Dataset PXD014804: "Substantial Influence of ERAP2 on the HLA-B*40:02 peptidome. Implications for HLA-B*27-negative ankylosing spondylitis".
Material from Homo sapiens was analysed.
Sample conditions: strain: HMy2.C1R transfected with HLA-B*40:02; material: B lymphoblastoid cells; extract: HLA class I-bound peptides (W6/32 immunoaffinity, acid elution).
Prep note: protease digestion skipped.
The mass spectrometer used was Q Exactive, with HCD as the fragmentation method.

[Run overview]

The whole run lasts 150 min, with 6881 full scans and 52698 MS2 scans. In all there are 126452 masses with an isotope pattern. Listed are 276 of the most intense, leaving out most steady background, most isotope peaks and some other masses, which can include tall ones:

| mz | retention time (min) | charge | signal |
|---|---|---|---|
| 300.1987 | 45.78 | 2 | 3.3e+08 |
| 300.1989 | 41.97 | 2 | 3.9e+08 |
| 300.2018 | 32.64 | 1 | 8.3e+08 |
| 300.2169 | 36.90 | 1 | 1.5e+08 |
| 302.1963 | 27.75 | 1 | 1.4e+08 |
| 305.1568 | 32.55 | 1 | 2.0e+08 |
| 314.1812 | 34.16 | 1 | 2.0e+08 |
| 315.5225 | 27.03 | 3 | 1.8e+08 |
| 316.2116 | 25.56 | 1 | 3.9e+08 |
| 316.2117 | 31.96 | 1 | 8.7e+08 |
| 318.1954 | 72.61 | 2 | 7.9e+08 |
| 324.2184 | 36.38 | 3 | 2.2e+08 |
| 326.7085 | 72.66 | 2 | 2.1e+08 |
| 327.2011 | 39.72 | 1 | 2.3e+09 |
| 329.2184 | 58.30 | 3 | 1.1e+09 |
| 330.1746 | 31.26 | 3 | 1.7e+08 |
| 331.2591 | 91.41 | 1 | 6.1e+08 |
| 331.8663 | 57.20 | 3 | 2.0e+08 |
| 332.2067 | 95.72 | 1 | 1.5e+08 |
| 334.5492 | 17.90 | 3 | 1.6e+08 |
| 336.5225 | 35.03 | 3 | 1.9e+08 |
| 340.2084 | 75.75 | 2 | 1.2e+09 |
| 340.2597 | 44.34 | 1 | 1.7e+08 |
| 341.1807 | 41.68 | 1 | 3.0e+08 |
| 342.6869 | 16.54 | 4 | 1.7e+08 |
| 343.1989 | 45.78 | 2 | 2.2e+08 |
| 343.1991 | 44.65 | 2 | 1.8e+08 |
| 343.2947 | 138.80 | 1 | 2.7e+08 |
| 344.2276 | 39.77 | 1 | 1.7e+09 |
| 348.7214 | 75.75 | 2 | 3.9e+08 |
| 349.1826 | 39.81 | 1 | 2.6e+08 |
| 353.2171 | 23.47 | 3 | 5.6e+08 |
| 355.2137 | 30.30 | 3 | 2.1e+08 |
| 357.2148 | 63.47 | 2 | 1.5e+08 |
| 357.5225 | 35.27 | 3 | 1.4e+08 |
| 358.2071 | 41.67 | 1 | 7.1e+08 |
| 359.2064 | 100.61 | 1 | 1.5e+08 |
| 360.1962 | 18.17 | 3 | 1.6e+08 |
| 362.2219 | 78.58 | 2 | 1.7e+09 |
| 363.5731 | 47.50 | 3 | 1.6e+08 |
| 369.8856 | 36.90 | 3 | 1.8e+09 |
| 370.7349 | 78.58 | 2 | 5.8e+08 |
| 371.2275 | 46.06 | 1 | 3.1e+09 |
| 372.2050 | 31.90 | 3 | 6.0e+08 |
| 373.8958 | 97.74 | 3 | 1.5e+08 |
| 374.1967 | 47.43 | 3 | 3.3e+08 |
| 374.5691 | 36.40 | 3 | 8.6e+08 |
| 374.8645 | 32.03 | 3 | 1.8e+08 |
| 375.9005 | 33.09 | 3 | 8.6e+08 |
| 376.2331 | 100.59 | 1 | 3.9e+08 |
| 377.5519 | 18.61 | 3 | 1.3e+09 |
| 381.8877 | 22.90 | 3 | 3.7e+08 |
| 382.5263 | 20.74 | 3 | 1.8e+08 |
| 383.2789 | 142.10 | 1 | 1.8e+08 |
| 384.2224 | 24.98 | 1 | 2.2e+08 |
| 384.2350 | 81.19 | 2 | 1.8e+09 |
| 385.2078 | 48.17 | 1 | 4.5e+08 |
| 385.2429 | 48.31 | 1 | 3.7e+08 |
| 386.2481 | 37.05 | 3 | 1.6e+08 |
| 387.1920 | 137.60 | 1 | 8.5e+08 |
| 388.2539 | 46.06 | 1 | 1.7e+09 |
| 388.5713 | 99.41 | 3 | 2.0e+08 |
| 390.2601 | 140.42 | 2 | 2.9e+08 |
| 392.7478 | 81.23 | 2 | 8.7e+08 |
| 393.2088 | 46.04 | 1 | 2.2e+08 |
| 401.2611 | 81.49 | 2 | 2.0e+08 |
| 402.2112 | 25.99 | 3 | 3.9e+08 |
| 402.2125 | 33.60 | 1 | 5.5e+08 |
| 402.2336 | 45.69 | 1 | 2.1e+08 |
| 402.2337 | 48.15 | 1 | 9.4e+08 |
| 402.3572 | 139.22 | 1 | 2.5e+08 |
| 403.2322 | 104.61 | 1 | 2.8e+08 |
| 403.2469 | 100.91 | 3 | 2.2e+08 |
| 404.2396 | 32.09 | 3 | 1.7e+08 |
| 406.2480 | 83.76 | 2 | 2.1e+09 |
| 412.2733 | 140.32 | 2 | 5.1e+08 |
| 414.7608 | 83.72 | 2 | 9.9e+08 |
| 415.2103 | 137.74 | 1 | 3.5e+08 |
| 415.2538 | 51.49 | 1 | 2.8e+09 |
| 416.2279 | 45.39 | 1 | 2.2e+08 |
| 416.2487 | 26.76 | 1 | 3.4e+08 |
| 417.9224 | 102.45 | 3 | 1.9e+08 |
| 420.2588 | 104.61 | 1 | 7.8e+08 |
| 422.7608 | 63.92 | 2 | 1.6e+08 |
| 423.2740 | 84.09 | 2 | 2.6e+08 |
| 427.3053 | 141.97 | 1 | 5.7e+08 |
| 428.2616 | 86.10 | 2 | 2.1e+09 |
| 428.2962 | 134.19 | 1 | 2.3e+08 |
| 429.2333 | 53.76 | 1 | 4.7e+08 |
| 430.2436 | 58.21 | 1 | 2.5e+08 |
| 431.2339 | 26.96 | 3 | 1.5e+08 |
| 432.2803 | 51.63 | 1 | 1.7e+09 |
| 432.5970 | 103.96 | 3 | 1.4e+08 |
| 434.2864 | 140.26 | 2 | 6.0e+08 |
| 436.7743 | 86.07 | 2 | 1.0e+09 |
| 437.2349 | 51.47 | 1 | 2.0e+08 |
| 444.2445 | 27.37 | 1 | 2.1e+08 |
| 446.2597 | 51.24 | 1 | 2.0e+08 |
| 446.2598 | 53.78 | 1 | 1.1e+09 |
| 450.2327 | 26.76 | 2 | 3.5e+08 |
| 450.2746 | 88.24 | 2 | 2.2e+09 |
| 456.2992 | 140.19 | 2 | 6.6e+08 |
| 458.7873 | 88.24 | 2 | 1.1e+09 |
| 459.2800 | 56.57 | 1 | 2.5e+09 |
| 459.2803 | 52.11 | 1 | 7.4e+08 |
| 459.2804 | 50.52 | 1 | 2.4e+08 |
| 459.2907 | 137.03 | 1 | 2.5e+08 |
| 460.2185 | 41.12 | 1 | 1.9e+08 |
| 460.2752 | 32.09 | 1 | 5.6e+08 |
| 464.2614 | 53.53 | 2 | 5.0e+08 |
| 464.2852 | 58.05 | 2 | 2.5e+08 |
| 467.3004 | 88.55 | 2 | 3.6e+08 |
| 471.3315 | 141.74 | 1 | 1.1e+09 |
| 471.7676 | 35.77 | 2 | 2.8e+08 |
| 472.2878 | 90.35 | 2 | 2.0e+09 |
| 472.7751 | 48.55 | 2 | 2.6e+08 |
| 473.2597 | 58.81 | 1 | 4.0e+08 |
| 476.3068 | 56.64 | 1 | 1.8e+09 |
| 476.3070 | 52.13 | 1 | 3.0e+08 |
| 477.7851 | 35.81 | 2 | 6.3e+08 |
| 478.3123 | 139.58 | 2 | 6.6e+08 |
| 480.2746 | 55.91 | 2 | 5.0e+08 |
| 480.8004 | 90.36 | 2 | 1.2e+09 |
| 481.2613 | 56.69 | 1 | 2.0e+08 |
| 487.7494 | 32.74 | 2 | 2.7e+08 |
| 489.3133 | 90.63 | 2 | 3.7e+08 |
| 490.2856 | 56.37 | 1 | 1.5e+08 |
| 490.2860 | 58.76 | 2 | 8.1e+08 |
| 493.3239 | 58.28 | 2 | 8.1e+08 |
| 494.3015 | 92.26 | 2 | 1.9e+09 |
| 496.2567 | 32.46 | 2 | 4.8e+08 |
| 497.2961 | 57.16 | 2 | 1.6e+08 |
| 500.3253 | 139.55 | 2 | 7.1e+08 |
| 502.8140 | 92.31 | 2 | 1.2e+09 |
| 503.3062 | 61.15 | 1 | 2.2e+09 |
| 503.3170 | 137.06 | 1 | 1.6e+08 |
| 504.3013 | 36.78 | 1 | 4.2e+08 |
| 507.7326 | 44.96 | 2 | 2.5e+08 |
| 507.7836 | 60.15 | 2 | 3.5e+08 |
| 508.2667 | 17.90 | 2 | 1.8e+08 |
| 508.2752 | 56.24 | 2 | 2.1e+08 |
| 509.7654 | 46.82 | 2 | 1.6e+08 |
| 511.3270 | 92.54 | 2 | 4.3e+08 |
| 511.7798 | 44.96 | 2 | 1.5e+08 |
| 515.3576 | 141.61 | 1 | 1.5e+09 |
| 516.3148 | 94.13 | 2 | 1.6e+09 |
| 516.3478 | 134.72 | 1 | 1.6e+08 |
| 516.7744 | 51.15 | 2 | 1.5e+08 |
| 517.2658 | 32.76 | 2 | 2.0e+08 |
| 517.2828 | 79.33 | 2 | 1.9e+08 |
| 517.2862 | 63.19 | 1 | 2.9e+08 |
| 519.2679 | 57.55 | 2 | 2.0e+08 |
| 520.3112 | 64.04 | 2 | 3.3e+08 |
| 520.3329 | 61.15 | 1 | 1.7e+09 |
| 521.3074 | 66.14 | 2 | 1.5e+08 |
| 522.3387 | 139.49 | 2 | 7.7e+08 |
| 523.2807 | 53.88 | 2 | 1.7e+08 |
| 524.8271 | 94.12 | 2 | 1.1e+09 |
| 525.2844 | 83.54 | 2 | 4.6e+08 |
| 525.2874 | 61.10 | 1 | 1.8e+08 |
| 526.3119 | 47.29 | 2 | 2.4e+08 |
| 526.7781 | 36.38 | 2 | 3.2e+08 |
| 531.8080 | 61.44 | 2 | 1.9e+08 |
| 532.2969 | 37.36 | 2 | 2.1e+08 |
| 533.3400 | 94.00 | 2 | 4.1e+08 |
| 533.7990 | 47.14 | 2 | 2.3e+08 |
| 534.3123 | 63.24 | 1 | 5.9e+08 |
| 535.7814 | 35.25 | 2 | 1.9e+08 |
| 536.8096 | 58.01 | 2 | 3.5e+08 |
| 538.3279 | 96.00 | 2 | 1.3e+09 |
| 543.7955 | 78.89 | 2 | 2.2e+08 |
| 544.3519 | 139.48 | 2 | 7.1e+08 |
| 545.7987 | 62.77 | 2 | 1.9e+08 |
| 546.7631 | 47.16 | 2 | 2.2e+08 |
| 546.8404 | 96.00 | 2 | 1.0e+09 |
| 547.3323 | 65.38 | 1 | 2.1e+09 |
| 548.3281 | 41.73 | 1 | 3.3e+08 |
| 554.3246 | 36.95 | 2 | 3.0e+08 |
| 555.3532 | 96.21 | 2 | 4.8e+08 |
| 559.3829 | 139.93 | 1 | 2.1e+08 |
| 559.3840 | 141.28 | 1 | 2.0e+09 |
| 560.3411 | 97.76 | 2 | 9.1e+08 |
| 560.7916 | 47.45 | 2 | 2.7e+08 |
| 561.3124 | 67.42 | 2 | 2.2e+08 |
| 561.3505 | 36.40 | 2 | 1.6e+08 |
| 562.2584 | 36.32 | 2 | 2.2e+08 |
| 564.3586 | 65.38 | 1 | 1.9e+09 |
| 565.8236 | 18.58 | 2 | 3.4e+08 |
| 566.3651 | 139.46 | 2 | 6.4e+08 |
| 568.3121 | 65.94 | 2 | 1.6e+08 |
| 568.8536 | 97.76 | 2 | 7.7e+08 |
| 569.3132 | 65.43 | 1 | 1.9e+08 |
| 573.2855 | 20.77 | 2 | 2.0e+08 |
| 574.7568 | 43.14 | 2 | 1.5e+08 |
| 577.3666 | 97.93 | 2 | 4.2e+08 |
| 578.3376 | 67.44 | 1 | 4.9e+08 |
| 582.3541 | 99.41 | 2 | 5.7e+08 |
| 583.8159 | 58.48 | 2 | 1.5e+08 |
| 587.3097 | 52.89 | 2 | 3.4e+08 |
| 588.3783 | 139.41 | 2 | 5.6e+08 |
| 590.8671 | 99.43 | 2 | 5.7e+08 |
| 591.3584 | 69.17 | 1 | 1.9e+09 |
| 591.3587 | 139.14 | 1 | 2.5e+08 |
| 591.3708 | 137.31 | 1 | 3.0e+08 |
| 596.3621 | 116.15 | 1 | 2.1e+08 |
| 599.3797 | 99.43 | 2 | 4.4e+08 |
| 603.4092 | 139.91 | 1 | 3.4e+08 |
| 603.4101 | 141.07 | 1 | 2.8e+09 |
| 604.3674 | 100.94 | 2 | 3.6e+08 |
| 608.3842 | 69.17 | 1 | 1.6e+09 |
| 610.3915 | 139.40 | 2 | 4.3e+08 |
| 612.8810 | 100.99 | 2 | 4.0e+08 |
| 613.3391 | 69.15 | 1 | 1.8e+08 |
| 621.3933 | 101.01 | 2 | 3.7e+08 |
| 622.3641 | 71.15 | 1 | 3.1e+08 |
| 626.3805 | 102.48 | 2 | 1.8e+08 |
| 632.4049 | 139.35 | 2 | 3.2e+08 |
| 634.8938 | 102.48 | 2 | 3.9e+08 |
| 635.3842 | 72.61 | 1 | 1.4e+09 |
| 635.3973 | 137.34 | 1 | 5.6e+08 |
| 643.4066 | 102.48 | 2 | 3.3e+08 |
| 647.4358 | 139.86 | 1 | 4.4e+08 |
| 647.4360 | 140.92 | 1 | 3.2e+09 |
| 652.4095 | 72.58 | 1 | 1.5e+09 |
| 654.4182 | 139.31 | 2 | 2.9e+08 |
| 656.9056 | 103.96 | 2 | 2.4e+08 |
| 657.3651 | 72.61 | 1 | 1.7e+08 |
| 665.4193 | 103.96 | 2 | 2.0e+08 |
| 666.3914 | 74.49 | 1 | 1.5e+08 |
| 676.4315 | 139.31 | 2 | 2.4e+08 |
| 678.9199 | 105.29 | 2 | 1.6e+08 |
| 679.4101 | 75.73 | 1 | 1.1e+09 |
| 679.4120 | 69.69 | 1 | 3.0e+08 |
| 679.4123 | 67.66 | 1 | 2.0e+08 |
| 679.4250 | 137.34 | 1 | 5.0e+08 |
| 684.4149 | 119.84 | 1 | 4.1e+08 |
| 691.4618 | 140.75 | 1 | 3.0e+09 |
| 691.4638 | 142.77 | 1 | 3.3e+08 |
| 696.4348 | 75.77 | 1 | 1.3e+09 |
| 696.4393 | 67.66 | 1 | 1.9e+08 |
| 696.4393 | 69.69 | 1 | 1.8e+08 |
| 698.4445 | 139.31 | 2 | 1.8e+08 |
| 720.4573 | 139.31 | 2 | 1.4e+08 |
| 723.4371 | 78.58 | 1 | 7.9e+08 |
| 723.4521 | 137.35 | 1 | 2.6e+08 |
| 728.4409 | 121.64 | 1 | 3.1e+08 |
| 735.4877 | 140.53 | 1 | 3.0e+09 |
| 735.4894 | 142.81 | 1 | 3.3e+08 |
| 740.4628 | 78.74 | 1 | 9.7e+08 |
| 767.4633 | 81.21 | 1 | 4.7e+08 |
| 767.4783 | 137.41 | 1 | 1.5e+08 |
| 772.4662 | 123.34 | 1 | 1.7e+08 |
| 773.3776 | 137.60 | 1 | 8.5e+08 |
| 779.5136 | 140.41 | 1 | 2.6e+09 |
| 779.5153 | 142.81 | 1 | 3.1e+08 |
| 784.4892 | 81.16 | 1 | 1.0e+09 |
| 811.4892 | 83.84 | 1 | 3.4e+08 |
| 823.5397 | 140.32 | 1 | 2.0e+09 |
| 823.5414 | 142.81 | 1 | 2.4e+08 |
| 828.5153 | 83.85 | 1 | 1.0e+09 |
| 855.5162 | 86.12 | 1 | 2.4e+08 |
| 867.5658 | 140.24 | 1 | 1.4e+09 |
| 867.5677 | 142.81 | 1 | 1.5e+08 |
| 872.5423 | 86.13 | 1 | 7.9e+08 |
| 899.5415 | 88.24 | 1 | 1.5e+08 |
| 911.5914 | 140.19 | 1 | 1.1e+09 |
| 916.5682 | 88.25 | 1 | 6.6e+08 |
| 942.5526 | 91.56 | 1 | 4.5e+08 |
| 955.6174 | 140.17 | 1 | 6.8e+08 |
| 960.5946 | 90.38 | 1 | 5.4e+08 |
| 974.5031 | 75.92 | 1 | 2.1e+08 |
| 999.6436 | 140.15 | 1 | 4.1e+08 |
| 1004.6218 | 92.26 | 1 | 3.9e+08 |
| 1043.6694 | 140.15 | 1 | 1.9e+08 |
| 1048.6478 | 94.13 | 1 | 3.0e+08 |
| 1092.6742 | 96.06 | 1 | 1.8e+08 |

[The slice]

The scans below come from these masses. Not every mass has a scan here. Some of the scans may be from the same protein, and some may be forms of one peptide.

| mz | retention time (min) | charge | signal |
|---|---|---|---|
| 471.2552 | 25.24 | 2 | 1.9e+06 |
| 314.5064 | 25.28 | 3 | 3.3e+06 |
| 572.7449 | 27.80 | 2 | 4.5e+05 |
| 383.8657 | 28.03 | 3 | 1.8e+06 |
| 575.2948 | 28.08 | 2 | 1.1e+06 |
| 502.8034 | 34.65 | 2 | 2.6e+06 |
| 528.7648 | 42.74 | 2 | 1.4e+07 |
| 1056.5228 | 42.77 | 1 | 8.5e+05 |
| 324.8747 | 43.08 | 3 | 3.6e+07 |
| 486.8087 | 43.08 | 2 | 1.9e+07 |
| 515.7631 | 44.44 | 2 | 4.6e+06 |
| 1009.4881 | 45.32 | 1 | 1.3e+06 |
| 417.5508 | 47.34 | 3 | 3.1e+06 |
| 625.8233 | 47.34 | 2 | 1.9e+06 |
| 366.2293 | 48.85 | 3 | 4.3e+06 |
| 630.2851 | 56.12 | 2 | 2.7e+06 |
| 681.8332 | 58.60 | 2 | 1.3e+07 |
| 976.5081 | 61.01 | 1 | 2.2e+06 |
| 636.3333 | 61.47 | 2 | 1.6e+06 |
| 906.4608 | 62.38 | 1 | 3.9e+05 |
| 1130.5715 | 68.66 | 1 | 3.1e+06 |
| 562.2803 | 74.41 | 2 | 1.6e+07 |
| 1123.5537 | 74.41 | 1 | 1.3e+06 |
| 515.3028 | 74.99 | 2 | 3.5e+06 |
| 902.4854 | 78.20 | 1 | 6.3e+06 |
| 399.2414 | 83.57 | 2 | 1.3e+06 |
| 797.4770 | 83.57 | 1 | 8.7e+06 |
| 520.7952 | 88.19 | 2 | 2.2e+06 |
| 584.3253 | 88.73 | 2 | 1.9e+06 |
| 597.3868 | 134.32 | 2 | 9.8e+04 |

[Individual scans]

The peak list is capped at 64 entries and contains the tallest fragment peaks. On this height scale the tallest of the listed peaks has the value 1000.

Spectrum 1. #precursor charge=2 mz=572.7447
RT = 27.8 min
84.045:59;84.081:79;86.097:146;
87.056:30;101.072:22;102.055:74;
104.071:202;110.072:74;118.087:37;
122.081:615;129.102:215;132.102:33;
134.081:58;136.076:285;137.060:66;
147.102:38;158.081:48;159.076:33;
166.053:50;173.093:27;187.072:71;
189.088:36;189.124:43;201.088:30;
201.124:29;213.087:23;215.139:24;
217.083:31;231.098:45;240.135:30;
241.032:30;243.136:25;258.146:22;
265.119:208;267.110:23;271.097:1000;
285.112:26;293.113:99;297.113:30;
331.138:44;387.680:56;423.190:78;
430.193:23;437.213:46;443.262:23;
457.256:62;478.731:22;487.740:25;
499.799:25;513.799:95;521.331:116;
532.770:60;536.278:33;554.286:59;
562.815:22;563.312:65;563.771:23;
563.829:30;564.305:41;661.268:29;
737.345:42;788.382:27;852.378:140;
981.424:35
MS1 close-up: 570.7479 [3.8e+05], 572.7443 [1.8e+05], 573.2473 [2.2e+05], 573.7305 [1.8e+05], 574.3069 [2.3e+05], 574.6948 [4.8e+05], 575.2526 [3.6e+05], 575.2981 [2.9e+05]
What each peak is: 84.05 = imm E-H2O, 84.08 = imm K-NH3, 86.10 = imm L/I, 87.06 = imm N, 102.06 = imm E, 136.08 = imm Y, 166.05 = y1, 231.10 = y2-CH4SO, 265.12 = a2, 293.11 = b2, 423.19 = y3, 430.19 = internal DSNI, 443.26 = internal SNIK, 536.28 = y4, 737.35 = y6, 788.38 = y7-CH4SO, 852.38 = y7, 981.42 = y8
Best match: YEDSNIKEM(+15.99)
Probability: 99%
Alternatives: none
Source protein: IQ domain-containing protein C (IQCC, Q4KMZ1)

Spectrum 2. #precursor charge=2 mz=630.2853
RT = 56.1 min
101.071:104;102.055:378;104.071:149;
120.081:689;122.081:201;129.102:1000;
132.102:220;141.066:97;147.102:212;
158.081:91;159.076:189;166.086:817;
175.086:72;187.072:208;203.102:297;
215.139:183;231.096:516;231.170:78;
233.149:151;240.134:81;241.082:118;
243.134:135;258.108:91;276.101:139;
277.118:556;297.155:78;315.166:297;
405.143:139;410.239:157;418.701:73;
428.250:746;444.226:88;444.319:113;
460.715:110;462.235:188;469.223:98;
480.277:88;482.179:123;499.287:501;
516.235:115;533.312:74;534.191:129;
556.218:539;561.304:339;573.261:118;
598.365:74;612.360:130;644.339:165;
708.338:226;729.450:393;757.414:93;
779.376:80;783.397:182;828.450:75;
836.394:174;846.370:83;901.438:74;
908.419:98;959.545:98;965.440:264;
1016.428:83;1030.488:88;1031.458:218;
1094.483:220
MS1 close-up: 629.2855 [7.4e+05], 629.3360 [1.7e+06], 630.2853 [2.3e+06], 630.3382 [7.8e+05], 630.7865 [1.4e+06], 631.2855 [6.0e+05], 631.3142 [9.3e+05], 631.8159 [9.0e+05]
What each peak is: 101.07 = imm Q, 102.06 = imm E, 120.08 = imm F, 159.08 = a2, 166.09 = y1, 187.07 = b2, 277.12 = y2-H2O, 297.16 = b3-H2O, 315.17 = b3, 405.14 = internal M(+15.99)QE, 418.70 = b7++, 444.23 = b4-H2O, 462.24 = b4, 533.31 = a5, 561.30 = b5, 644.34 = b6-CH4SO, 708.34 = b6, 836.39 = b7, 901.44 = b8-CH4SO, 965.44 = b8, 1030.49 = b9-CH4SO, 1094.48 = b9
Best match: GEKFVM(+15.99)QEEF
Probability: 99%
Alternatives: none
Source protein: Protein disulfide-isomerase A3 (PDIA3, P30101)

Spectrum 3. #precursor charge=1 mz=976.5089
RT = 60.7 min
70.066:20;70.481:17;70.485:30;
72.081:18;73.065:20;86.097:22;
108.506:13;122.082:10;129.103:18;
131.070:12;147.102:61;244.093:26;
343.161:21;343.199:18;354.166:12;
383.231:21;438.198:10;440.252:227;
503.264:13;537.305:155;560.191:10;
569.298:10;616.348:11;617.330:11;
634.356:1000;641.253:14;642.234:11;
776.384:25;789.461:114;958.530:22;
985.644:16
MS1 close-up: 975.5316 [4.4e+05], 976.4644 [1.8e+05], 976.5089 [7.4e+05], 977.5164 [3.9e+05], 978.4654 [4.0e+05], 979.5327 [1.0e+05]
What each peak is: 70.07 = imm P, 72.08 = imm V, 86.10 = imm L/I, 244.09 = b2, 343.16 = b3, 343.20 = y3, 440.25 = y4, 503.26 = internal PPPPN, 537.31 = y5, 617.33 = y6-NH3, 634.36 = y6
Best match: NEVPPPPNL
Probability: 99%
Alternatives: none
Source protein: Interleukin enhancer-binding factor 3 (ILF3, Q12906)

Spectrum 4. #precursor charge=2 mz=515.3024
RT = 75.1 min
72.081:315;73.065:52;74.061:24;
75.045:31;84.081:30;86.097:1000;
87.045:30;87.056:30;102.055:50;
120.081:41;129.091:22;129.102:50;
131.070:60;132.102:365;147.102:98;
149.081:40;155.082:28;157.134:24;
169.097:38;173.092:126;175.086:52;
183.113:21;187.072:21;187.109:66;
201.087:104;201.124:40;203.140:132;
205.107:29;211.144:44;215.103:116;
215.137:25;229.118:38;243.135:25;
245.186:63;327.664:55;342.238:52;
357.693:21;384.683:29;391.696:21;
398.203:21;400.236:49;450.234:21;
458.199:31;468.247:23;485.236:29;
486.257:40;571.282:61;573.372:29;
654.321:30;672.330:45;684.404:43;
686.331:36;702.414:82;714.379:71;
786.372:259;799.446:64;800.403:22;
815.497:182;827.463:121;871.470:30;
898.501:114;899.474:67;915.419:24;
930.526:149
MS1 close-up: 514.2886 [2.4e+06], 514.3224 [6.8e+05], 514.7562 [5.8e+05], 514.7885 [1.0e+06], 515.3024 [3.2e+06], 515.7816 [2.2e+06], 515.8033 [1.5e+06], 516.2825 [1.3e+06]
What each peak is: 72.08 = imm V, 74.06 = imm T, 86.10 = imm L/I, 102.06 = imm E, 132.10 = y1, 187.11 = a2, 201.12 = internal DL-CO, 203.14 = y2, 215.10 = b2, 229.12 = internal DL, 243.14 = internal LE, 357.69 = b6++, 573.37 = y5, 684.40 = y6-H2O, 702.41 = y6, 714.38 = b6, 815.50 = y7, 827.46 = b7, 898.50 = b8, 930.53 = y8
Best match: VDLERTIAL
Probability: 98%
Alternatives: none
Source protein: Probable E3 ubiquitin-protein ligase HERC1 (HERC1, Q15751)

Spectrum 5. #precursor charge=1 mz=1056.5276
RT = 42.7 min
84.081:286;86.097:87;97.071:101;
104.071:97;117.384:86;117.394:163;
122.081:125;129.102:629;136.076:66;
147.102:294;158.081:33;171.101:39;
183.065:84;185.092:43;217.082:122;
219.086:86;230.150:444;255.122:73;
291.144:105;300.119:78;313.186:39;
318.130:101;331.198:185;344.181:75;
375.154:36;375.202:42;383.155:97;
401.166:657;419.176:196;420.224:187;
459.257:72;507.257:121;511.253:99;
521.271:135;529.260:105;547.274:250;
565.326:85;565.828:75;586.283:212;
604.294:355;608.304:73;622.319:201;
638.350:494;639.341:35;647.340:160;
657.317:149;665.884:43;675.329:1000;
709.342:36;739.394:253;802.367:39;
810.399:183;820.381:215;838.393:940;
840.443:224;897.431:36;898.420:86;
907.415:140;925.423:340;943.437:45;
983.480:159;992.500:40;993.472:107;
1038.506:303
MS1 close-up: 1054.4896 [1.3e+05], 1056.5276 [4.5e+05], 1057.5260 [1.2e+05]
What each peak is: 84.08 = imm K-NH3, 86.10 = imm L/I, 136.08 = imm Y, 217.08 = b2, 230.15 = internal TK, 313.19 = internal TTK-H2O, 318.13 = b3, 331.20 = internal TTK, 419.18 = b4, 420.22 = internal KGAY, 529.26 = b5-H2O, 547.27 = b5, 586.28 = b6-H2O, 604.29 = b6, 638.35 = y6, 647.34 = a7, 657.32 = b7-H2O, 675.33 = b7, 739.39 = y7, 810.40 = a8, 820.38 = b8-H2O, 838.39 = b8, 840.44 = y8, 897.43 = a9, 907.42 = b9-H2O, 925.42 = b9, 1038.51 = precursor-H2O
Best match: SETTKGAYSL
Probability: 90%
Alternatives: none
Source protein: Tyrosine-protein kinase Yes (YES1, P07947) (or a close relative)

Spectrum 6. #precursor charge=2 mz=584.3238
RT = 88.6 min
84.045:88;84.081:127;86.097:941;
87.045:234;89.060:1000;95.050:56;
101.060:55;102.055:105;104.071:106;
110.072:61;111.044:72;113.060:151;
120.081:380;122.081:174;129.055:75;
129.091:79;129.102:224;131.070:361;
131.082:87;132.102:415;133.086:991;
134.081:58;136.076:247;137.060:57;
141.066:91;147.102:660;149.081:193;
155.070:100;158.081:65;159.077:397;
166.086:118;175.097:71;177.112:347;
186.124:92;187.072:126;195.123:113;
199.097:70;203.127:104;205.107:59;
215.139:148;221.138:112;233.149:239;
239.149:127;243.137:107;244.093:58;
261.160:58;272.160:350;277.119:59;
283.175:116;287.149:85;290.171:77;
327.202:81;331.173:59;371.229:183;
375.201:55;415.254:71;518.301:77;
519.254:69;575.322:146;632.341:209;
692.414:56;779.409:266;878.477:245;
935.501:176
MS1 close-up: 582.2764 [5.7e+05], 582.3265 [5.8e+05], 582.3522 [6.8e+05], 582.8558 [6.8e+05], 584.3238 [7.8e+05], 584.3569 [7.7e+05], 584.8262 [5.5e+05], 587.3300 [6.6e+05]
What each peak is: 84.05 = imm E-H2O, 84.08 = imm K-NH3, 86.10 = imm L/I, 102.06 = imm E, 120.08 = imm F, 132.10 = y1, 159.08 = a2, 187.07 = b2, 215.14 = y2-H2O, 233.15 = y2, 244.09 = b3, 272.16 = y3-H2O, 290.17 = y3, 371.23 = y4-H2O, 518.30 = y5-H2O, 519.25 = b5, 575.32 = precursor-H2O++, 632.34 = b6, 779.41 = b7, 878.48 = b8, 935.50 = b9
Best match: GEGKFIFVGTL
Probability: 99%
Alternatives: none
Source protein: OTU domain-containing protein 7B (OTUD7B, Q6GQQ9)

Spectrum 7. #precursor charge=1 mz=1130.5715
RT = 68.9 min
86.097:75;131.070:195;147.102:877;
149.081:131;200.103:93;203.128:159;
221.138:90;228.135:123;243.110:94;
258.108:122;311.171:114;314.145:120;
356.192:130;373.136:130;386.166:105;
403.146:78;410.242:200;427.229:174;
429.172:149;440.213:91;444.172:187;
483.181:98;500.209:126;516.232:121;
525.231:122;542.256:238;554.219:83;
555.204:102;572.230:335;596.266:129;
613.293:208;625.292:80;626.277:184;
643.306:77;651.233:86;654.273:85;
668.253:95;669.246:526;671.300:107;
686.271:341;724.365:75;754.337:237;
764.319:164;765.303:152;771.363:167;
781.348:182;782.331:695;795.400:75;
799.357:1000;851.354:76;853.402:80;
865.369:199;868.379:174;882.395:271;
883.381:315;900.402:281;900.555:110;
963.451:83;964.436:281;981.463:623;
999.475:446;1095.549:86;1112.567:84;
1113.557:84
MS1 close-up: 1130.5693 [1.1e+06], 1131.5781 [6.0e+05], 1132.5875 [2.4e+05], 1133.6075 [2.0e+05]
What each peak is: 86.10 = imm L/I, 200.10 = internal AQ, 228.14 = internal NI, 243.11 = internal QN, 258.11 = b3, 314.15 = internal AQN, 356.19 = internal QNI, 373.14 = b4, 386.17 = internal ADAQ, 427.23 = internal AQNI, 429.17 = internal DAQN, 444.17 = b5, 554.22 = b6-H2O, 555.20 = b6-NH3, 572.23 = b6, 669.25 = b7-NH3, 686.27 = b7, 771.36 = a8, 781.35 = b8-H2O, 782.33 = b8-NH3, 799.36 = b8, 882.40 = b9-H2O, 883.38 = b9-NH3, 900.40 = b9, 981.46 = b10-H2O, 999.48 = b10, 1112.57 = precursor-H2O
Best match: GEADAQNITVL
Probability: 99%
Alternatives: none
Source protein: Probable E3 ubiquitin-protein ligase HERC1 (HERC1, Q15751)

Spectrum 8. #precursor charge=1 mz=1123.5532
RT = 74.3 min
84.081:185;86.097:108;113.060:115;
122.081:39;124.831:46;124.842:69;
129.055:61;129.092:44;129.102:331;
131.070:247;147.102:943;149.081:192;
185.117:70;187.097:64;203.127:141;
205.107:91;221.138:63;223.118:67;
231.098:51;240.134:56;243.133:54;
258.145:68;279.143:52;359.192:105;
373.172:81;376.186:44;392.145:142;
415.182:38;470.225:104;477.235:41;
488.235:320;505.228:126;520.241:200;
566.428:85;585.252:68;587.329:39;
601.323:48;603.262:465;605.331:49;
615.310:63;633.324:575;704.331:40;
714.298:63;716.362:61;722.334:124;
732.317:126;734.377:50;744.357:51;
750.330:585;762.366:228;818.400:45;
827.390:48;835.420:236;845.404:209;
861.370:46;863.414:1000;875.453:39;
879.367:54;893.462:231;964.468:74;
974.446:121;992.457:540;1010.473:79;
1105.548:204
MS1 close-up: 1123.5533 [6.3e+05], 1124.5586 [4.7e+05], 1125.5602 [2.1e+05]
What each peak is: 84.08 = imm K-NH3, 86.10 = imm L/I, 231.10 = b2, 240.13 = internal EK-H2O, 243.13 = y2-H2O, 258.15 = internal EK, 359.19 = b3, 373.17 = internal KED, 376.19 = internal DFI, 392.15 = internal EDF, 470.23 = b4-H2O, 488.24 = b4, 505.23 = internal EDFI, 520.24 = internal KEDF, 585.25 = b5-H2O, 603.26 = b5, 722.33 = a6, 732.32 = b6-H2O, 750.33 = b6, 835.42 = a7, 845.40 = b7-H2O, 863.41 = b7, 875.45 = y7-H2O, 893.46 = y7, 964.47 = a8, 974.45 = b8-H2O, 992.46 = b8, 1105.55 = precursor-H2O
Best match: TEKEDFIEL
Probability: 99%
Alternatives: none
Source protein: Glucocorticoid receptor (NR3C1, P04150)

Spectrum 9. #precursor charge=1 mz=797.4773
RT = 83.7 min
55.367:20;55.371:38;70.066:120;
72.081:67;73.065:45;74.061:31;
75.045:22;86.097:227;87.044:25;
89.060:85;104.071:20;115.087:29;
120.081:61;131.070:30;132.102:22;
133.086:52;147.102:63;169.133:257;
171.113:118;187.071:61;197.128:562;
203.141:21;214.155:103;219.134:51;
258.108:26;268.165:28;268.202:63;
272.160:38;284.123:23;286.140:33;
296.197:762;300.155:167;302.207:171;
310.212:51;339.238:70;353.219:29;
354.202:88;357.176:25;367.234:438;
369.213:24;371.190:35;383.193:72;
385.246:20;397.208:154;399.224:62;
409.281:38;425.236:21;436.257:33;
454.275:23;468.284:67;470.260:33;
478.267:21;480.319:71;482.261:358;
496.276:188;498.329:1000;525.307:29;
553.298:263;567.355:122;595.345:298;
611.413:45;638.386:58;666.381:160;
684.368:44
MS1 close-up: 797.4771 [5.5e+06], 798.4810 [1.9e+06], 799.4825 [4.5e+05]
What each peak is: 70.07 = imm P, 72.08 = imm V, 86.10 = imm L/I, 132.10 = y1, 187.07 = b2, 203.14 = y2, 272.16 = a3, 296.20 = internal PVV, 300.16 = b3, 302.21 = y3, 310.21 = internal IPV, 367.23 = internal PVVA, 369.21 = a4, 397.21 = b4, 409.28 = internal IPVV, 468.28 = a5, 478.27 = b5-H2O, 496.28 = b5, 498.33 = y5, 595.35 = b6, 611.41 = y6, 638.39 = a7, 666.38 = b7
Best match: GEIPVVAI
Probability: 99%
Alternatives: none
Source protein: Protein disulfide-isomerase A3 (PDIA3, P30101)

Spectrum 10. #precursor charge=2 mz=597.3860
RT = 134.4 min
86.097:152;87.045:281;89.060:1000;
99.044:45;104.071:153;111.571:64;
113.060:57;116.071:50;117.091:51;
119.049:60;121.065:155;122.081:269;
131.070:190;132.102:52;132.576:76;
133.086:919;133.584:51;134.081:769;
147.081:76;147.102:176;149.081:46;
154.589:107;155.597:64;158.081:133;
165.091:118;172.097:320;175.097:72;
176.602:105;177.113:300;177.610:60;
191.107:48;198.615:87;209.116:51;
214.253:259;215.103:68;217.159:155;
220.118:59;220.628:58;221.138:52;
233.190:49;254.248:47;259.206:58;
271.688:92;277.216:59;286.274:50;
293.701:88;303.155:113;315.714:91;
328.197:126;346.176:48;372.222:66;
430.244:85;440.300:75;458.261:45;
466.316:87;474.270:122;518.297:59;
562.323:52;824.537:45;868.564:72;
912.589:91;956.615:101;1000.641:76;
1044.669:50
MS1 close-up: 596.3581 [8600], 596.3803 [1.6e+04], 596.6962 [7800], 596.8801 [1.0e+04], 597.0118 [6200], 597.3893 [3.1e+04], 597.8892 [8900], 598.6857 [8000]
What each peak is: nothing assigned
Best match: no confident match

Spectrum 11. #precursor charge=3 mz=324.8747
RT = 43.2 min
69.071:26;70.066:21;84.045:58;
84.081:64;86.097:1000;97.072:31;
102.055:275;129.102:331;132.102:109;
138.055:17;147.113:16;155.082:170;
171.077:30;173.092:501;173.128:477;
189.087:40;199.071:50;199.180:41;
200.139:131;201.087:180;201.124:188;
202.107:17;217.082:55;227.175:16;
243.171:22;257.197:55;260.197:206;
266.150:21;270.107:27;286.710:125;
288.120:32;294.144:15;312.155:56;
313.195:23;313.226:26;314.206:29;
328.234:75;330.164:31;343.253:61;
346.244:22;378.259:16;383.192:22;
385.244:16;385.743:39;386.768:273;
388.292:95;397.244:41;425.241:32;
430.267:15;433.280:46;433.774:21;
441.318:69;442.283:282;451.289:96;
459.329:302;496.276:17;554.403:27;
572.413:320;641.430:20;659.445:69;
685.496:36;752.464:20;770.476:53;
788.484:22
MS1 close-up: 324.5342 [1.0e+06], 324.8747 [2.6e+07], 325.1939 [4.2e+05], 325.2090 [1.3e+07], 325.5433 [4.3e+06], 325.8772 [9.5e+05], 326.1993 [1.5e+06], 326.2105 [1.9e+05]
What each peak is: 84.05 = imm E-H2O, 84.08 = imm K-NH3, 86.10 = imm L/I, 102.06 = imm E, 132.10 = y1, 173.09 = a2, 173.13 = internal SL-CO, 189.09 = internal ES-CO, 199.07 = internal ES-H2O, 199.18 = internal LI-CO, 200.14 = internal AK, 201.09 = b2, 201.12 = internal SL, 217.08 = internal ES, 227.18 = internal LI, 243.17 = y2-NH3, 257.20 = internal KK, 260.20 = y2, 270.11 = b3-H2O, 286.71 = y5++, 288.12 = b3, 312.16 = internal ESL-H2O, 313.23 = internal IAK, 314.21 = internal SLI, 328.23 = internal AKK, 330.16 = internal ESL, 343.25 = y6++, 378.26 = y7-NH3++, 383.19 = b4-H2O, 385.24 = internal SLIA, 386.77 = y7++, 388.29 = y3, 441.32 = y4-H2O, 442.28 = y8-H2O++, 451.29 = y8++, 459.33 = y4, 496.28 = b5-H2O, 572.41 = y5, 685.50 = y6
Best match: AESLIAKKI
Probability: 99%
Alternatives: none
Source protein: T-complex protein 1 subunit beta (CCT2, P78371)

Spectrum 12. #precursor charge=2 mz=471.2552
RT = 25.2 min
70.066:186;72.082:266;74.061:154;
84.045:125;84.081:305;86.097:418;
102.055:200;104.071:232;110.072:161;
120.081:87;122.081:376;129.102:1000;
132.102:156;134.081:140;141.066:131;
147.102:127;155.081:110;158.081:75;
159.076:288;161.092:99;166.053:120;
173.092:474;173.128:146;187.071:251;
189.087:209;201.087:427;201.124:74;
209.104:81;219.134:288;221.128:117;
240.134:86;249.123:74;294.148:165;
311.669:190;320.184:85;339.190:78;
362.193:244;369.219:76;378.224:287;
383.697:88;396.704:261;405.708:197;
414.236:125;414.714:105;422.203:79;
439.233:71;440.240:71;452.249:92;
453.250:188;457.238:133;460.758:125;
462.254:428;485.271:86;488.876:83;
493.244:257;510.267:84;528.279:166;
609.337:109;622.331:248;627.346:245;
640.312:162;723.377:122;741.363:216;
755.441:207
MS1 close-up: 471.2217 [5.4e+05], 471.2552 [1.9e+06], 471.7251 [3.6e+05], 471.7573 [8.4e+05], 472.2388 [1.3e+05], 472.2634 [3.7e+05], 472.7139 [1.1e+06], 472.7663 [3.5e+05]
What each peak is: 72.08 = imm V, 74.06 = imm T, 84.05 = imm E-H2O, 84.08 = imm K-NH3, 86.10 = imm L/I, 102.06 = imm E, 110.07 = imm H, 132.10 = y1, 159.08 = a2, 161.09 = internal TS-CO, 187.07 = b2, 189.09 = internal TS, 201.12 = y2-H2O, 209.10 = internal AH, 219.13 = y2, 311.67 = b6++, 320.18 = y3, 362.19 = b7++, 369.22 = y7-H2O++, 378.22 = y7++, 396.70 = b8-H2O++, 405.71 = b8++, 414.24 = b4, 439.23 = y4-H2O, 457.24 = y4, 462.25 = precursor-H2O++, 485.27 = b5, 510.27 = y5-H2O, 528.28 = y5, 609.34 = y6-H2O, 622.33 = b6, 627.35 = y6, 723.38 = b7, 755.44 = y7
Best match: GEKVAHTSL
Probability: 99%
Alternatives: none
Source protein: Hematopoietic SH2 domain-containing protein (HSH2D, Q96JZ2)

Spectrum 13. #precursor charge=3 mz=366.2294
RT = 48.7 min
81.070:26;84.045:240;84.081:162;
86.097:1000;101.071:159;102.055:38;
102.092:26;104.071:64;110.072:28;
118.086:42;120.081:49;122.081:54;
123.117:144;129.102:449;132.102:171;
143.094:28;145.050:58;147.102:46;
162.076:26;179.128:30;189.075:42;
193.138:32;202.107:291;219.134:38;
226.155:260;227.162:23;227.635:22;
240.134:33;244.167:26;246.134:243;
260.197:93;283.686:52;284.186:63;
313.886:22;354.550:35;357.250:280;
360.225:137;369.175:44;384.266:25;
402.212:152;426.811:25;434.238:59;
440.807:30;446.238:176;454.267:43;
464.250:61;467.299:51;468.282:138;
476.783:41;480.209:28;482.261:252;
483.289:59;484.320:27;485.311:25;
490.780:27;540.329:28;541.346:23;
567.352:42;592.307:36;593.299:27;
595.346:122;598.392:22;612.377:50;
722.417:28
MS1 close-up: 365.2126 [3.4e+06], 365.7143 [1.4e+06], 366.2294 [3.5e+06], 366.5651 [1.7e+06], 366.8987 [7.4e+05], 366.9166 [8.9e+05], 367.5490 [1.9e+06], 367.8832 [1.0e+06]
What each peak is: 84.05 = imm E-H2O, 84.08 = imm K-NH3, 86.10 = imm L/I, 101.07 = a1, 102.06 = imm E, 132.10 = y1, 179.13 = y3++, 226.16 = internal PK, 260.20 = y2, 357.25 = y3, 360.23 = precursor-H2O+++, 369.18 = b3-NH3, 467.30 = y4-H2O, 468.28 = y4-NH3, 482.26 = b4-NH3, 483.29 = b8++, 485.31 = y4, 595.35 = b5-NH3, 598.39 = y5, 612.38 = b5, 722.42 = b6-H2O
Best match: QEKILQPKL
Probability: 99%
Alternatives: none
Source protein: Probable E3 ubiquitin-protein ligase HERC1 (HERC1, Q15751)

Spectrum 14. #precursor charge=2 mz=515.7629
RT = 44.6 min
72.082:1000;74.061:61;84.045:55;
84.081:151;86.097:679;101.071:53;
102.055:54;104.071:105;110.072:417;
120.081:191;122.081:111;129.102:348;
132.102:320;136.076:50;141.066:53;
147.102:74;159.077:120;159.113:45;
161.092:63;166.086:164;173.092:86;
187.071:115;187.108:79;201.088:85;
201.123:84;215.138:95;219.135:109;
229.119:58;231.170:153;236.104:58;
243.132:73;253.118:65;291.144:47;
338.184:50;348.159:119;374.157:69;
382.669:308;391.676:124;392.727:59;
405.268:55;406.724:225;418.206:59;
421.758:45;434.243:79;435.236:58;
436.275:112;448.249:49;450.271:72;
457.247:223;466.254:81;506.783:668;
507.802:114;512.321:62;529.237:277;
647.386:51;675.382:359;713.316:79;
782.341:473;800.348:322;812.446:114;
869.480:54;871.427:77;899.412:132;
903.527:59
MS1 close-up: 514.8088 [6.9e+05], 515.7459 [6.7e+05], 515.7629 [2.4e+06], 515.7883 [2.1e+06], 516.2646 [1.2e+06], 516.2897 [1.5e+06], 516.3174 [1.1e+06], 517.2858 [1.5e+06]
What each peak is: 72.08 = imm V, 84.05 = imm E-H2O, 86.10 = imm L/I, 102.06 = imm E, 132.10 = y1, 231.17 = y2, 348.16 = b6-H2O++, 391.68 = b7-H2O++, 529.24 = b4, 713.32 = b6, 782.34 = b7-H2O, 800.35 = b7, 871.43 = a8, 899.41 = b8
Best match: REENPSSVL
Probability: 75%
Alternatives: anything else 25%
Source protein: Glucocorticoid receptor (NR3C1, P04150), if the peptide is right

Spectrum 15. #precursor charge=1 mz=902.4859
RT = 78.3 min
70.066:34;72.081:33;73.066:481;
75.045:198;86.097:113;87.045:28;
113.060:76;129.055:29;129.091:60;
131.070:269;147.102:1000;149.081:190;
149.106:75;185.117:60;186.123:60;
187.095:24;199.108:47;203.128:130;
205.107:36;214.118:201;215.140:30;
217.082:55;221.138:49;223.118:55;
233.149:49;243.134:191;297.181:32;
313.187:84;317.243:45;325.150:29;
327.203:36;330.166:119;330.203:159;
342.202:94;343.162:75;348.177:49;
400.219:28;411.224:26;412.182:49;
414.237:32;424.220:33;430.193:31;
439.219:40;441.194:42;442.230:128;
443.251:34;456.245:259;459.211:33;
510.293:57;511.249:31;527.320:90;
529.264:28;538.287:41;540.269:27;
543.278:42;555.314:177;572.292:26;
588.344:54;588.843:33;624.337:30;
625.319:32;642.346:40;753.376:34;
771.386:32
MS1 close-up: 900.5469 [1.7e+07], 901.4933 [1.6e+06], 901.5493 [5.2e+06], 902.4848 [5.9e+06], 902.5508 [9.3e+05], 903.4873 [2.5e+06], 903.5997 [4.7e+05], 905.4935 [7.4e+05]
What each peak is: 72.08 = imm V, 86.10 = imm L/I, 243.13 = y2-H2O, 330.17 = y3-H2O, 343.16 = b3, 348.18 = y3, 439.22 = b4-NH3, 456.25 = b4, 527.32 = a5, 538.29 = b5-NH3, 555.31 = b5, 624.34 = b6-H2O, 625.32 = b6-NH3, 642.35 = b6, 753.38 = b7-H2O, 771.39 = b7
Best match: NDLLVSEL
Probability: 65%
Alternatives: IEVNVSEL 20%; anything else 15%
Source protein: SH3KBP1-binding protein 1 (SHKBP1, Q8TBC3), if the peptide is right

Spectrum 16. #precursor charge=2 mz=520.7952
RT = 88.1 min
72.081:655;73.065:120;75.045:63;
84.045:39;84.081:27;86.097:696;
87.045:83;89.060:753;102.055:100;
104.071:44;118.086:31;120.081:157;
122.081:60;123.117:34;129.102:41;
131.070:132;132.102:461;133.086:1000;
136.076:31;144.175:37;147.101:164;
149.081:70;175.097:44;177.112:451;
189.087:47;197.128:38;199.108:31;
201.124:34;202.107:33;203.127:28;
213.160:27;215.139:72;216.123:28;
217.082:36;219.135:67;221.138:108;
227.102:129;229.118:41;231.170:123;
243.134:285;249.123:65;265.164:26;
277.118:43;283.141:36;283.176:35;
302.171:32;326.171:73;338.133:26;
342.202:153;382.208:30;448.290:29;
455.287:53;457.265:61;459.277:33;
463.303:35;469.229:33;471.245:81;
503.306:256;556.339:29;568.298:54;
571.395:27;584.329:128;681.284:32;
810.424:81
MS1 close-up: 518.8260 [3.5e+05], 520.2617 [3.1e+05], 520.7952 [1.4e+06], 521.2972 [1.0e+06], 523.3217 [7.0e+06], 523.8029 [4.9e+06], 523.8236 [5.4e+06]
What each peak is: 72.08 = imm V, 84.05 = imm E-H2O, 86.10 = imm L/I, 102.06 = imm E, 132.10 = y1, 213.16 = y2-H2O, 215.14 = a2, 231.17 = y2, 243.13 = b2, 326.17 = internal PEV, 342.20 = b3, 455.29 = b4, 457.27 = y4, 469.23 = internal IEPE, 471.25 = internal EVIE, 568.30 = y5-H2O, 584.33 = b5, 810.42 = b7
Best match: LEVIEPEVL
Probability: 90%
Alternatives: none
Source protein: Glucocorticoid receptor (NR3C1, P04150)

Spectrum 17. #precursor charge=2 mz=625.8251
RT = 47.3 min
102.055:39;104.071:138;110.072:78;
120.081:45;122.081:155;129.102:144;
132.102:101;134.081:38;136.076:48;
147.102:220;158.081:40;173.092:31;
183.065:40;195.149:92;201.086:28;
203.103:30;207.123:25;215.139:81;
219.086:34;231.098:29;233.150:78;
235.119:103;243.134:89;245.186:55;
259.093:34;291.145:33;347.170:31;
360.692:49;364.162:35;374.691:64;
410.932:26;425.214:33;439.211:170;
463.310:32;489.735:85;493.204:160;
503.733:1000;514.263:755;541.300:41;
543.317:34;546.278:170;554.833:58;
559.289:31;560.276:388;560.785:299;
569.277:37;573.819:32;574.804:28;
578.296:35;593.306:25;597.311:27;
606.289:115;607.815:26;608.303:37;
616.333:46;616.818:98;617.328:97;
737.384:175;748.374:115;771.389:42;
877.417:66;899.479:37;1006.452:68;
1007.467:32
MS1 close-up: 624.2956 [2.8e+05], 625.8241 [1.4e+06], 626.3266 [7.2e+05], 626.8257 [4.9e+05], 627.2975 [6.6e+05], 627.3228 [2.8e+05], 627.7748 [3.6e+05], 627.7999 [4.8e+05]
What each peak is: 102.06 = imm E, 110.07 = imm H, 132.10 = y1, 207.12 = internal PH-CO, 215.14 = a2, 231.10 = internal EE-CO, 235.12 = internal PH, 243.13 = b2, 245.19 = y2, 259.09 = internal EE, 364.16 = internal PHE, 374.69 = b6++, 439.21 = b7++, 493.20 = internal PHEE, 503.73 = b8++, 514.26 = b4, 560.28 = b9++, 569.28 = y9++, 593.31 = b5-H2O, 606.29 = internal PHEEI, 616.82 = precursor-H2O++, 737.38 = y6, 748.37 = b6, 877.42 = b7, 1006.45 = b8
Best match: LERDPHEEIL
Probability: 99%
Alternatives: none
Source protein: Centrin-3 (CETN3, O15182)

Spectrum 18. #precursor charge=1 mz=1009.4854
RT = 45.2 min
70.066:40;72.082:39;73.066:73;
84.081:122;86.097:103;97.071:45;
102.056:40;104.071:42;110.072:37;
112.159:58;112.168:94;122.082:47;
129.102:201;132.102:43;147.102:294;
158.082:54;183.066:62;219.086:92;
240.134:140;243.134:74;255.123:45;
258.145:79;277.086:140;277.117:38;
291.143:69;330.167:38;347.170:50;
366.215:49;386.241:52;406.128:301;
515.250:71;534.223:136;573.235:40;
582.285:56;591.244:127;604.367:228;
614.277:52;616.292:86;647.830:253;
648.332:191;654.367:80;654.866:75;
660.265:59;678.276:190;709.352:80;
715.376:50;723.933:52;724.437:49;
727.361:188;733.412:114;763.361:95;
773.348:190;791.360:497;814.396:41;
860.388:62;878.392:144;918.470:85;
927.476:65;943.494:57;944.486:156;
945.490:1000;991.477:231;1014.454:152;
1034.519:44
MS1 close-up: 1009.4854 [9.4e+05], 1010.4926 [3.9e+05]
What each peak is: 84.08 = imm K-NH3, 86.10 = imm L/I, 102.06 = imm E, 132.10 = y1, 240.13 = internal GSI-H2O, 258.15 = internal GSI, 277.09 = b2, 386.24 = internal KGSI, 406.13 = b3, 534.22 = b4, 573.24 = b5-H2O, 591.24 = b5, 604.37 = y6, 614.28 = b6-CH4SO, 660.27 = b6-H2O, 678.28 = b6, 727.36 = b7-CH4SO, 733.41 = y7, 763.36 = a7, 773.35 = b7-H2O, 791.36 = b7, 814.40 = b8-CH4SO, 860.39 = b8-H2O, 878.39 = b8, 945.49 = precursor-CH4SO, 991.48 = precursor-H2O
Best match: M(+15.99)EEKGSISL
Probability: 99%
Alternatives: none
Source protein: Probable E3 ubiquitin-protein ligase HERC1 (HERC1, Q15751)

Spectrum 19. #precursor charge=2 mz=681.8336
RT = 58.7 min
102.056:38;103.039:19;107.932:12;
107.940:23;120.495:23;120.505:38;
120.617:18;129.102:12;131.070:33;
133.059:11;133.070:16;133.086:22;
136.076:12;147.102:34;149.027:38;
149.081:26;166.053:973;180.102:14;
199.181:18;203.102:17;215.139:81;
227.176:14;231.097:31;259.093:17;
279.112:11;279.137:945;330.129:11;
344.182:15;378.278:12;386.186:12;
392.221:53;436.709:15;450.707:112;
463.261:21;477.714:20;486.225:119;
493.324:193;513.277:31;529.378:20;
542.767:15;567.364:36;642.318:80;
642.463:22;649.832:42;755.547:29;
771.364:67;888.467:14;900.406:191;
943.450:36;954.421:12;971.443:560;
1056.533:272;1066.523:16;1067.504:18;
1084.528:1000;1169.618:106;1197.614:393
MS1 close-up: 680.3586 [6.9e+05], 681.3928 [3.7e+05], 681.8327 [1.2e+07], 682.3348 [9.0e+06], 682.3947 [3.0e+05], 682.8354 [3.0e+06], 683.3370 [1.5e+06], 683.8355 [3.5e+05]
What each peak is: 102.06 = imm E, 166.05 = y1, 199.18 = internal II-CO, 215.14 = y2-CH4SO, 227.18 = internal II, 231.10 = internal EE-CO, 259.09 = internal EE, 279.14 = y2, 330.13 = internal EEA, 386.19 = b6++, 392.22 = y3, 450.71 = b7++, 463.26 = y4, 477.71 = b8-NH3++, 486.23 = b8++, 513.28 = b4, 542.77 = b9++, 642.32 = b5, 649.83 = precursor-CH4SO++, 771.36 = b6, 900.41 = b7, 943.45 = a8, 954.42 = b8-NH3, 971.44 = b8, 1056.53 = a9, 1066.52 = b9-H2O, 1067.50 = b9-NH3, 1084.53 = b9, 1169.62 = a10, 1197.61 = b10
Best match: RENLEEEAIIM(+15.99)
Probability: 99%
Alternatives: none
Source protein: NADH dehydrogenase [ubiquinone] 1 alpha subcomplex subunit 13 (NDUFA13, Q9P0J0)

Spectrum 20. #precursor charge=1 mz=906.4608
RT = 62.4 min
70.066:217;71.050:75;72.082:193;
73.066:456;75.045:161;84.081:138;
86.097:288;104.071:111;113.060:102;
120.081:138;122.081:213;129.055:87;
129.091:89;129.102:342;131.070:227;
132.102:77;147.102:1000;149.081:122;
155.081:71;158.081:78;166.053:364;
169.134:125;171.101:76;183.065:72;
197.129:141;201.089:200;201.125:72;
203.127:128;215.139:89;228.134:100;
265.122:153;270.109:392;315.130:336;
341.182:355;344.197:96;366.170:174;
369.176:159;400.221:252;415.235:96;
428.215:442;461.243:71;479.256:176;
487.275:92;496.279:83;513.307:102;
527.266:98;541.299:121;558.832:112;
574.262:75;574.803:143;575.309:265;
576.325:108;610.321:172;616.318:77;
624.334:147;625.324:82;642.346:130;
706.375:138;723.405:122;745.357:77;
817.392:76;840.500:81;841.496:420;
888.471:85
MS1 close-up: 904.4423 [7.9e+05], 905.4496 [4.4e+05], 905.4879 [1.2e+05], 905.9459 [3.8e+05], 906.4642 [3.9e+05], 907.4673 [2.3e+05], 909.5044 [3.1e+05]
What each peak is: 72.08 = imm V, 86.10 = imm L/I, 166.05 = y1, 201.09 = b2, 201.13 = y2-CH4SO, 265.12 = y2, 315.13 = b3, 366.17 = y3, 400.22 = a4, 428.22 = b4, 461.24 = y4-H2O, 479.26 = y4, 513.31 = a5, 541.30 = b5, 624.33 = b6-H2O, 625.32 = b6-NH3, 642.35 = b6, 706.38 = y6, 723.41 = b7-H2O
Best match: AENILTVM(+15.99)
Probability: 99%
Alternatives: none
Source protein: Leucine-rich PPR motif-containing protein, mitochondrial (LRPPRC, P42704)

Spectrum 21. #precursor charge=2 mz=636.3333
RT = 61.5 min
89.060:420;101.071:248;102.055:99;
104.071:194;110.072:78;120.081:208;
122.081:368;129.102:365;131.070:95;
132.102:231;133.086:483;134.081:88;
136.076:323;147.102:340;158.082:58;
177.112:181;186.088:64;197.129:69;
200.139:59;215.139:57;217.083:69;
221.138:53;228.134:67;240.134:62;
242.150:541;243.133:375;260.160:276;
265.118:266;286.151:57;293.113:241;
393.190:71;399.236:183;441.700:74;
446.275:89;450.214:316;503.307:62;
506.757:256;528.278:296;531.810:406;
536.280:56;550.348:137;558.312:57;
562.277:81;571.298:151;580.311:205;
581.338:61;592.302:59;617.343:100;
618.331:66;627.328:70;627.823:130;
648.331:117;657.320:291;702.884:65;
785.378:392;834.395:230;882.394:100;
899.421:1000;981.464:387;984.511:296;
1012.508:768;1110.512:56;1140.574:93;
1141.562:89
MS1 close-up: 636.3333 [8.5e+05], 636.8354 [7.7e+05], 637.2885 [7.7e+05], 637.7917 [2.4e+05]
What each peak is: 101.07 = imm Q, 102.06 = imm E, 132.10 = y1, 242.15 = y2-H2O, 243.13 = y2-NH3, 260.16 = y2, 286.15 = b2, 393.19 = b6++, 399.24 = b3, 441.70 = b7-NH3++, 450.21 = b7++, 506.76 = b8++, 528.28 = b4, 562.28 = b9-NH3++, 627.33 = precursor-H2O++, 627.82 = precursor-NH3++, 657.32 = b5, 785.38 = b6, 882.39 = b7-NH3, 899.42 = b7, 984.51 = a8, 1012.51 = b8, 1140.57 = b9
Best match: RELEEQNLQL
Probability: 99%
Alternatives: none
Source protein: Cingulin (CGN, Q9P2M7)

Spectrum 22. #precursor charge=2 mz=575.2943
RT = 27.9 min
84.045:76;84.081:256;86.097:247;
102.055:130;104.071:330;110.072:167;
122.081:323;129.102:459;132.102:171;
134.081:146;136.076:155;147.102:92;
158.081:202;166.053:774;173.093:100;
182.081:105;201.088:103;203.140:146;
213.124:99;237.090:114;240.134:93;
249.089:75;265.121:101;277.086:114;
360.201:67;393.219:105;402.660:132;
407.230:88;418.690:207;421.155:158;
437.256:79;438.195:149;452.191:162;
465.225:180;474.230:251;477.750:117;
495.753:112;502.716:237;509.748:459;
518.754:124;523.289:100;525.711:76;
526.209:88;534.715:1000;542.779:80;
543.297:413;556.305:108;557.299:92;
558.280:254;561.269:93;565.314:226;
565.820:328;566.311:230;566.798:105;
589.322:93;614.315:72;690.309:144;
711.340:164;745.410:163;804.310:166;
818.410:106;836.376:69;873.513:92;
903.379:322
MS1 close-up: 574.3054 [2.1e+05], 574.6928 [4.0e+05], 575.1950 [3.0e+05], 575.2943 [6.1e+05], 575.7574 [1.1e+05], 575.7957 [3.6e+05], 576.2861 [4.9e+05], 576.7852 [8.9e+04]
What each peak is: 84.05 = imm E-H2O, 84.08 = imm K-NH3, 86.10 = imm L/I, 102.06 = imm E, 132.10 = y1, 203.14 = y2, 249.09 = a2, 277.09 = b2, 437.26 = y8++, 465.23 = b8-H2O++, 474.23 = b8++, 509.75 = b9++, 543.30 = precursor-CH4SO++, 561.27 = b5, 589.32 = y5, 690.31 = b6, 745.41 = y7, 818.41 = b7, 873.51 = y8
Best match: M(+15.99)EKGVEKEAL
Probability: 99%
Alternatives: none
Source protein: OTU domain-containing protein 7B (OTUD7B, Q6GQQ9)

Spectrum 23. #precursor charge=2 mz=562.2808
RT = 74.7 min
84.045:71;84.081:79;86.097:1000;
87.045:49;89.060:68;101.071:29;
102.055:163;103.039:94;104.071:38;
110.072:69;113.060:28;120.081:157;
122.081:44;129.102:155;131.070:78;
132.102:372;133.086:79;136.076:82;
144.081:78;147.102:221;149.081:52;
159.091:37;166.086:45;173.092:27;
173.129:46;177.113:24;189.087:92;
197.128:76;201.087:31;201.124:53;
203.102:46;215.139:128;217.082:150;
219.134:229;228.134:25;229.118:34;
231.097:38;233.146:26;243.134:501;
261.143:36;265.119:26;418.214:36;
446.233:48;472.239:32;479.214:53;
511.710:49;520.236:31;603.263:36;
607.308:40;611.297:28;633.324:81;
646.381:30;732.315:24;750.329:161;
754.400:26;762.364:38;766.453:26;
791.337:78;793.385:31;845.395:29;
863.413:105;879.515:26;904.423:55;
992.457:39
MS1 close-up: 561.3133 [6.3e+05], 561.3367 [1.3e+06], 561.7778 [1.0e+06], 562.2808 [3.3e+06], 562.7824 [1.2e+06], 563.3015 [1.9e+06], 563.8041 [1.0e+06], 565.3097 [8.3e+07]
Same neutral mass as scan 8, in a different charge state and at about the same time. Shared peaks include that scan's b2, b5, b6, b7 and b8.
What each peak is: 84.05 = imm E-H2O, 84.08 = imm K-NH3, 86.10 = imm L/I, 102.06 = imm E, 120.08 = imm F, 132.10 = y1, 203.10 = a2, 231.10 = b2, 243.13 = y2-H2O, 261.14 = y2, 520.24 = internal KEDF, 603.26 = b5, 732.32 = b6-H2O, 750.33 = b6, 845.40 = b7-H2O, 863.41 = b7, 992.46 = b8
Best match: TEKEDFIEL
Probability: 99%
Alternatives: none
Source protein: Glucocorticoid receptor (NR3C1, P04150)

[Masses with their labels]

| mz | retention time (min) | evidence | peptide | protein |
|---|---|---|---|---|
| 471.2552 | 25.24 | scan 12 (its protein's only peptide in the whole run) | GEKVAHTSL | HSH2D (rests on one peptide) |
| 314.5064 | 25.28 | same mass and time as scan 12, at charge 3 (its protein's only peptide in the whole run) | GEKVAHTSL | HSH2D (rests on one peptide) |
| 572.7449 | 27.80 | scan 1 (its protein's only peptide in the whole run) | YEDSNIKEM(+15.99) | IQCC (rests on one peptide) |
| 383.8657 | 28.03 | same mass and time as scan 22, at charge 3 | M(+15.99)EKGVEKEAL | OTUD7B |
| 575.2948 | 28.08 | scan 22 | M(+15.99)EKGVEKEAL | OTUD7B |
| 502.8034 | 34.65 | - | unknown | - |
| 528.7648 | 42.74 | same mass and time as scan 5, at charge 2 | SETTKGAYSL | YES1 (or a close relative) |
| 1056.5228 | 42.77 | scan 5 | SETTKGAYSL | YES1 (or a close relative) |
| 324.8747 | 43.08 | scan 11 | AESLIAKKI | CCT2 |
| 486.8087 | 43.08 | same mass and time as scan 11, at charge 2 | AESLIAKKI | CCT2 |
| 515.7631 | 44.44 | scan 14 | REENPSSVL (uncertain) | NR3C1, if the peptide is right |
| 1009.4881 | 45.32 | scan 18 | M(+15.99)EEKGSISL | HERC1 |
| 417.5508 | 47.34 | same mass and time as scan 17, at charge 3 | LERDPHEEIL | CETN3 |
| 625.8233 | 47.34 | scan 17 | LERDPHEEIL | CETN3 |
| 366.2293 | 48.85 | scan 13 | QEKILQPKL | HERC1 |
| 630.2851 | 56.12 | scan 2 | GEKFVM(+15.99)QEEF | PDIA3 |
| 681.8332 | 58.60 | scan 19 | RENLEEEAIIM(+15.99) | NDUFA13 |
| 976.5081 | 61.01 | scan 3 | NEVPPPPNL | ILF3 |
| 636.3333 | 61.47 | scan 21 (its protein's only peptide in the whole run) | RELEEQNLQL | CGN (rests on one peptide) |
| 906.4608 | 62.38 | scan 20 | AENILTVM(+15.99) | LRPPRC |
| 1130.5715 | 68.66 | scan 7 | GEADAQNITVL | HERC1 |
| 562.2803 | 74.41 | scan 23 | TEKEDFIEL | NR3C1 |
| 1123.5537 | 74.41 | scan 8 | TEKEDFIEL | NR3C1 |
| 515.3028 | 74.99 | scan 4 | VDLERTIAL | HERC1 |
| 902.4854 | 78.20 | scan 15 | NDLLVSEL (uncertain) | SHKBP1, if the peptide is right |
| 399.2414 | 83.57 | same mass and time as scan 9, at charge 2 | GEIPVVAI | PDIA3 |
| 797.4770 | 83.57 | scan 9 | GEIPVVAI | PDIA3 |
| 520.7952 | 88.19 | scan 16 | LEVIEPEVL | NR3C1 |
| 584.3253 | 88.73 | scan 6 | GEGKFIFVGTL | OTUD7B |
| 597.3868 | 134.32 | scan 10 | unknown | - |

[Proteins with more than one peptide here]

- Scans 2 and 9: 2 peptides of Protein disulfide-isomerase A3 (PDIA3, P30101). These scans cover residues 321-328 and 333-342 of its 505 residues.
- Scans 4, 7, 13 and 18: 4 peptides of Probable E3 ubiquitin-protein ligase HERC1 (HERC1, Q15751). These scans cover residues 390-398, 1139-1147, 1651-1659 and 2778-2788 of its 4861 residues.
- Scans 6 and 22: 2 peptides of OTU domain-containing protein 7B (OTUD7B, Q6GQQ9). These scans cover residues 221-230 and 605-615 of its 843 residues.
- Scans 8, 16 and 23: 2 peptides of Glucocorticoid receptor (NR3C1, P04150). These scans cover residues 278-286 and 536-544 of its 777 residues. Scan 14 may belong here too.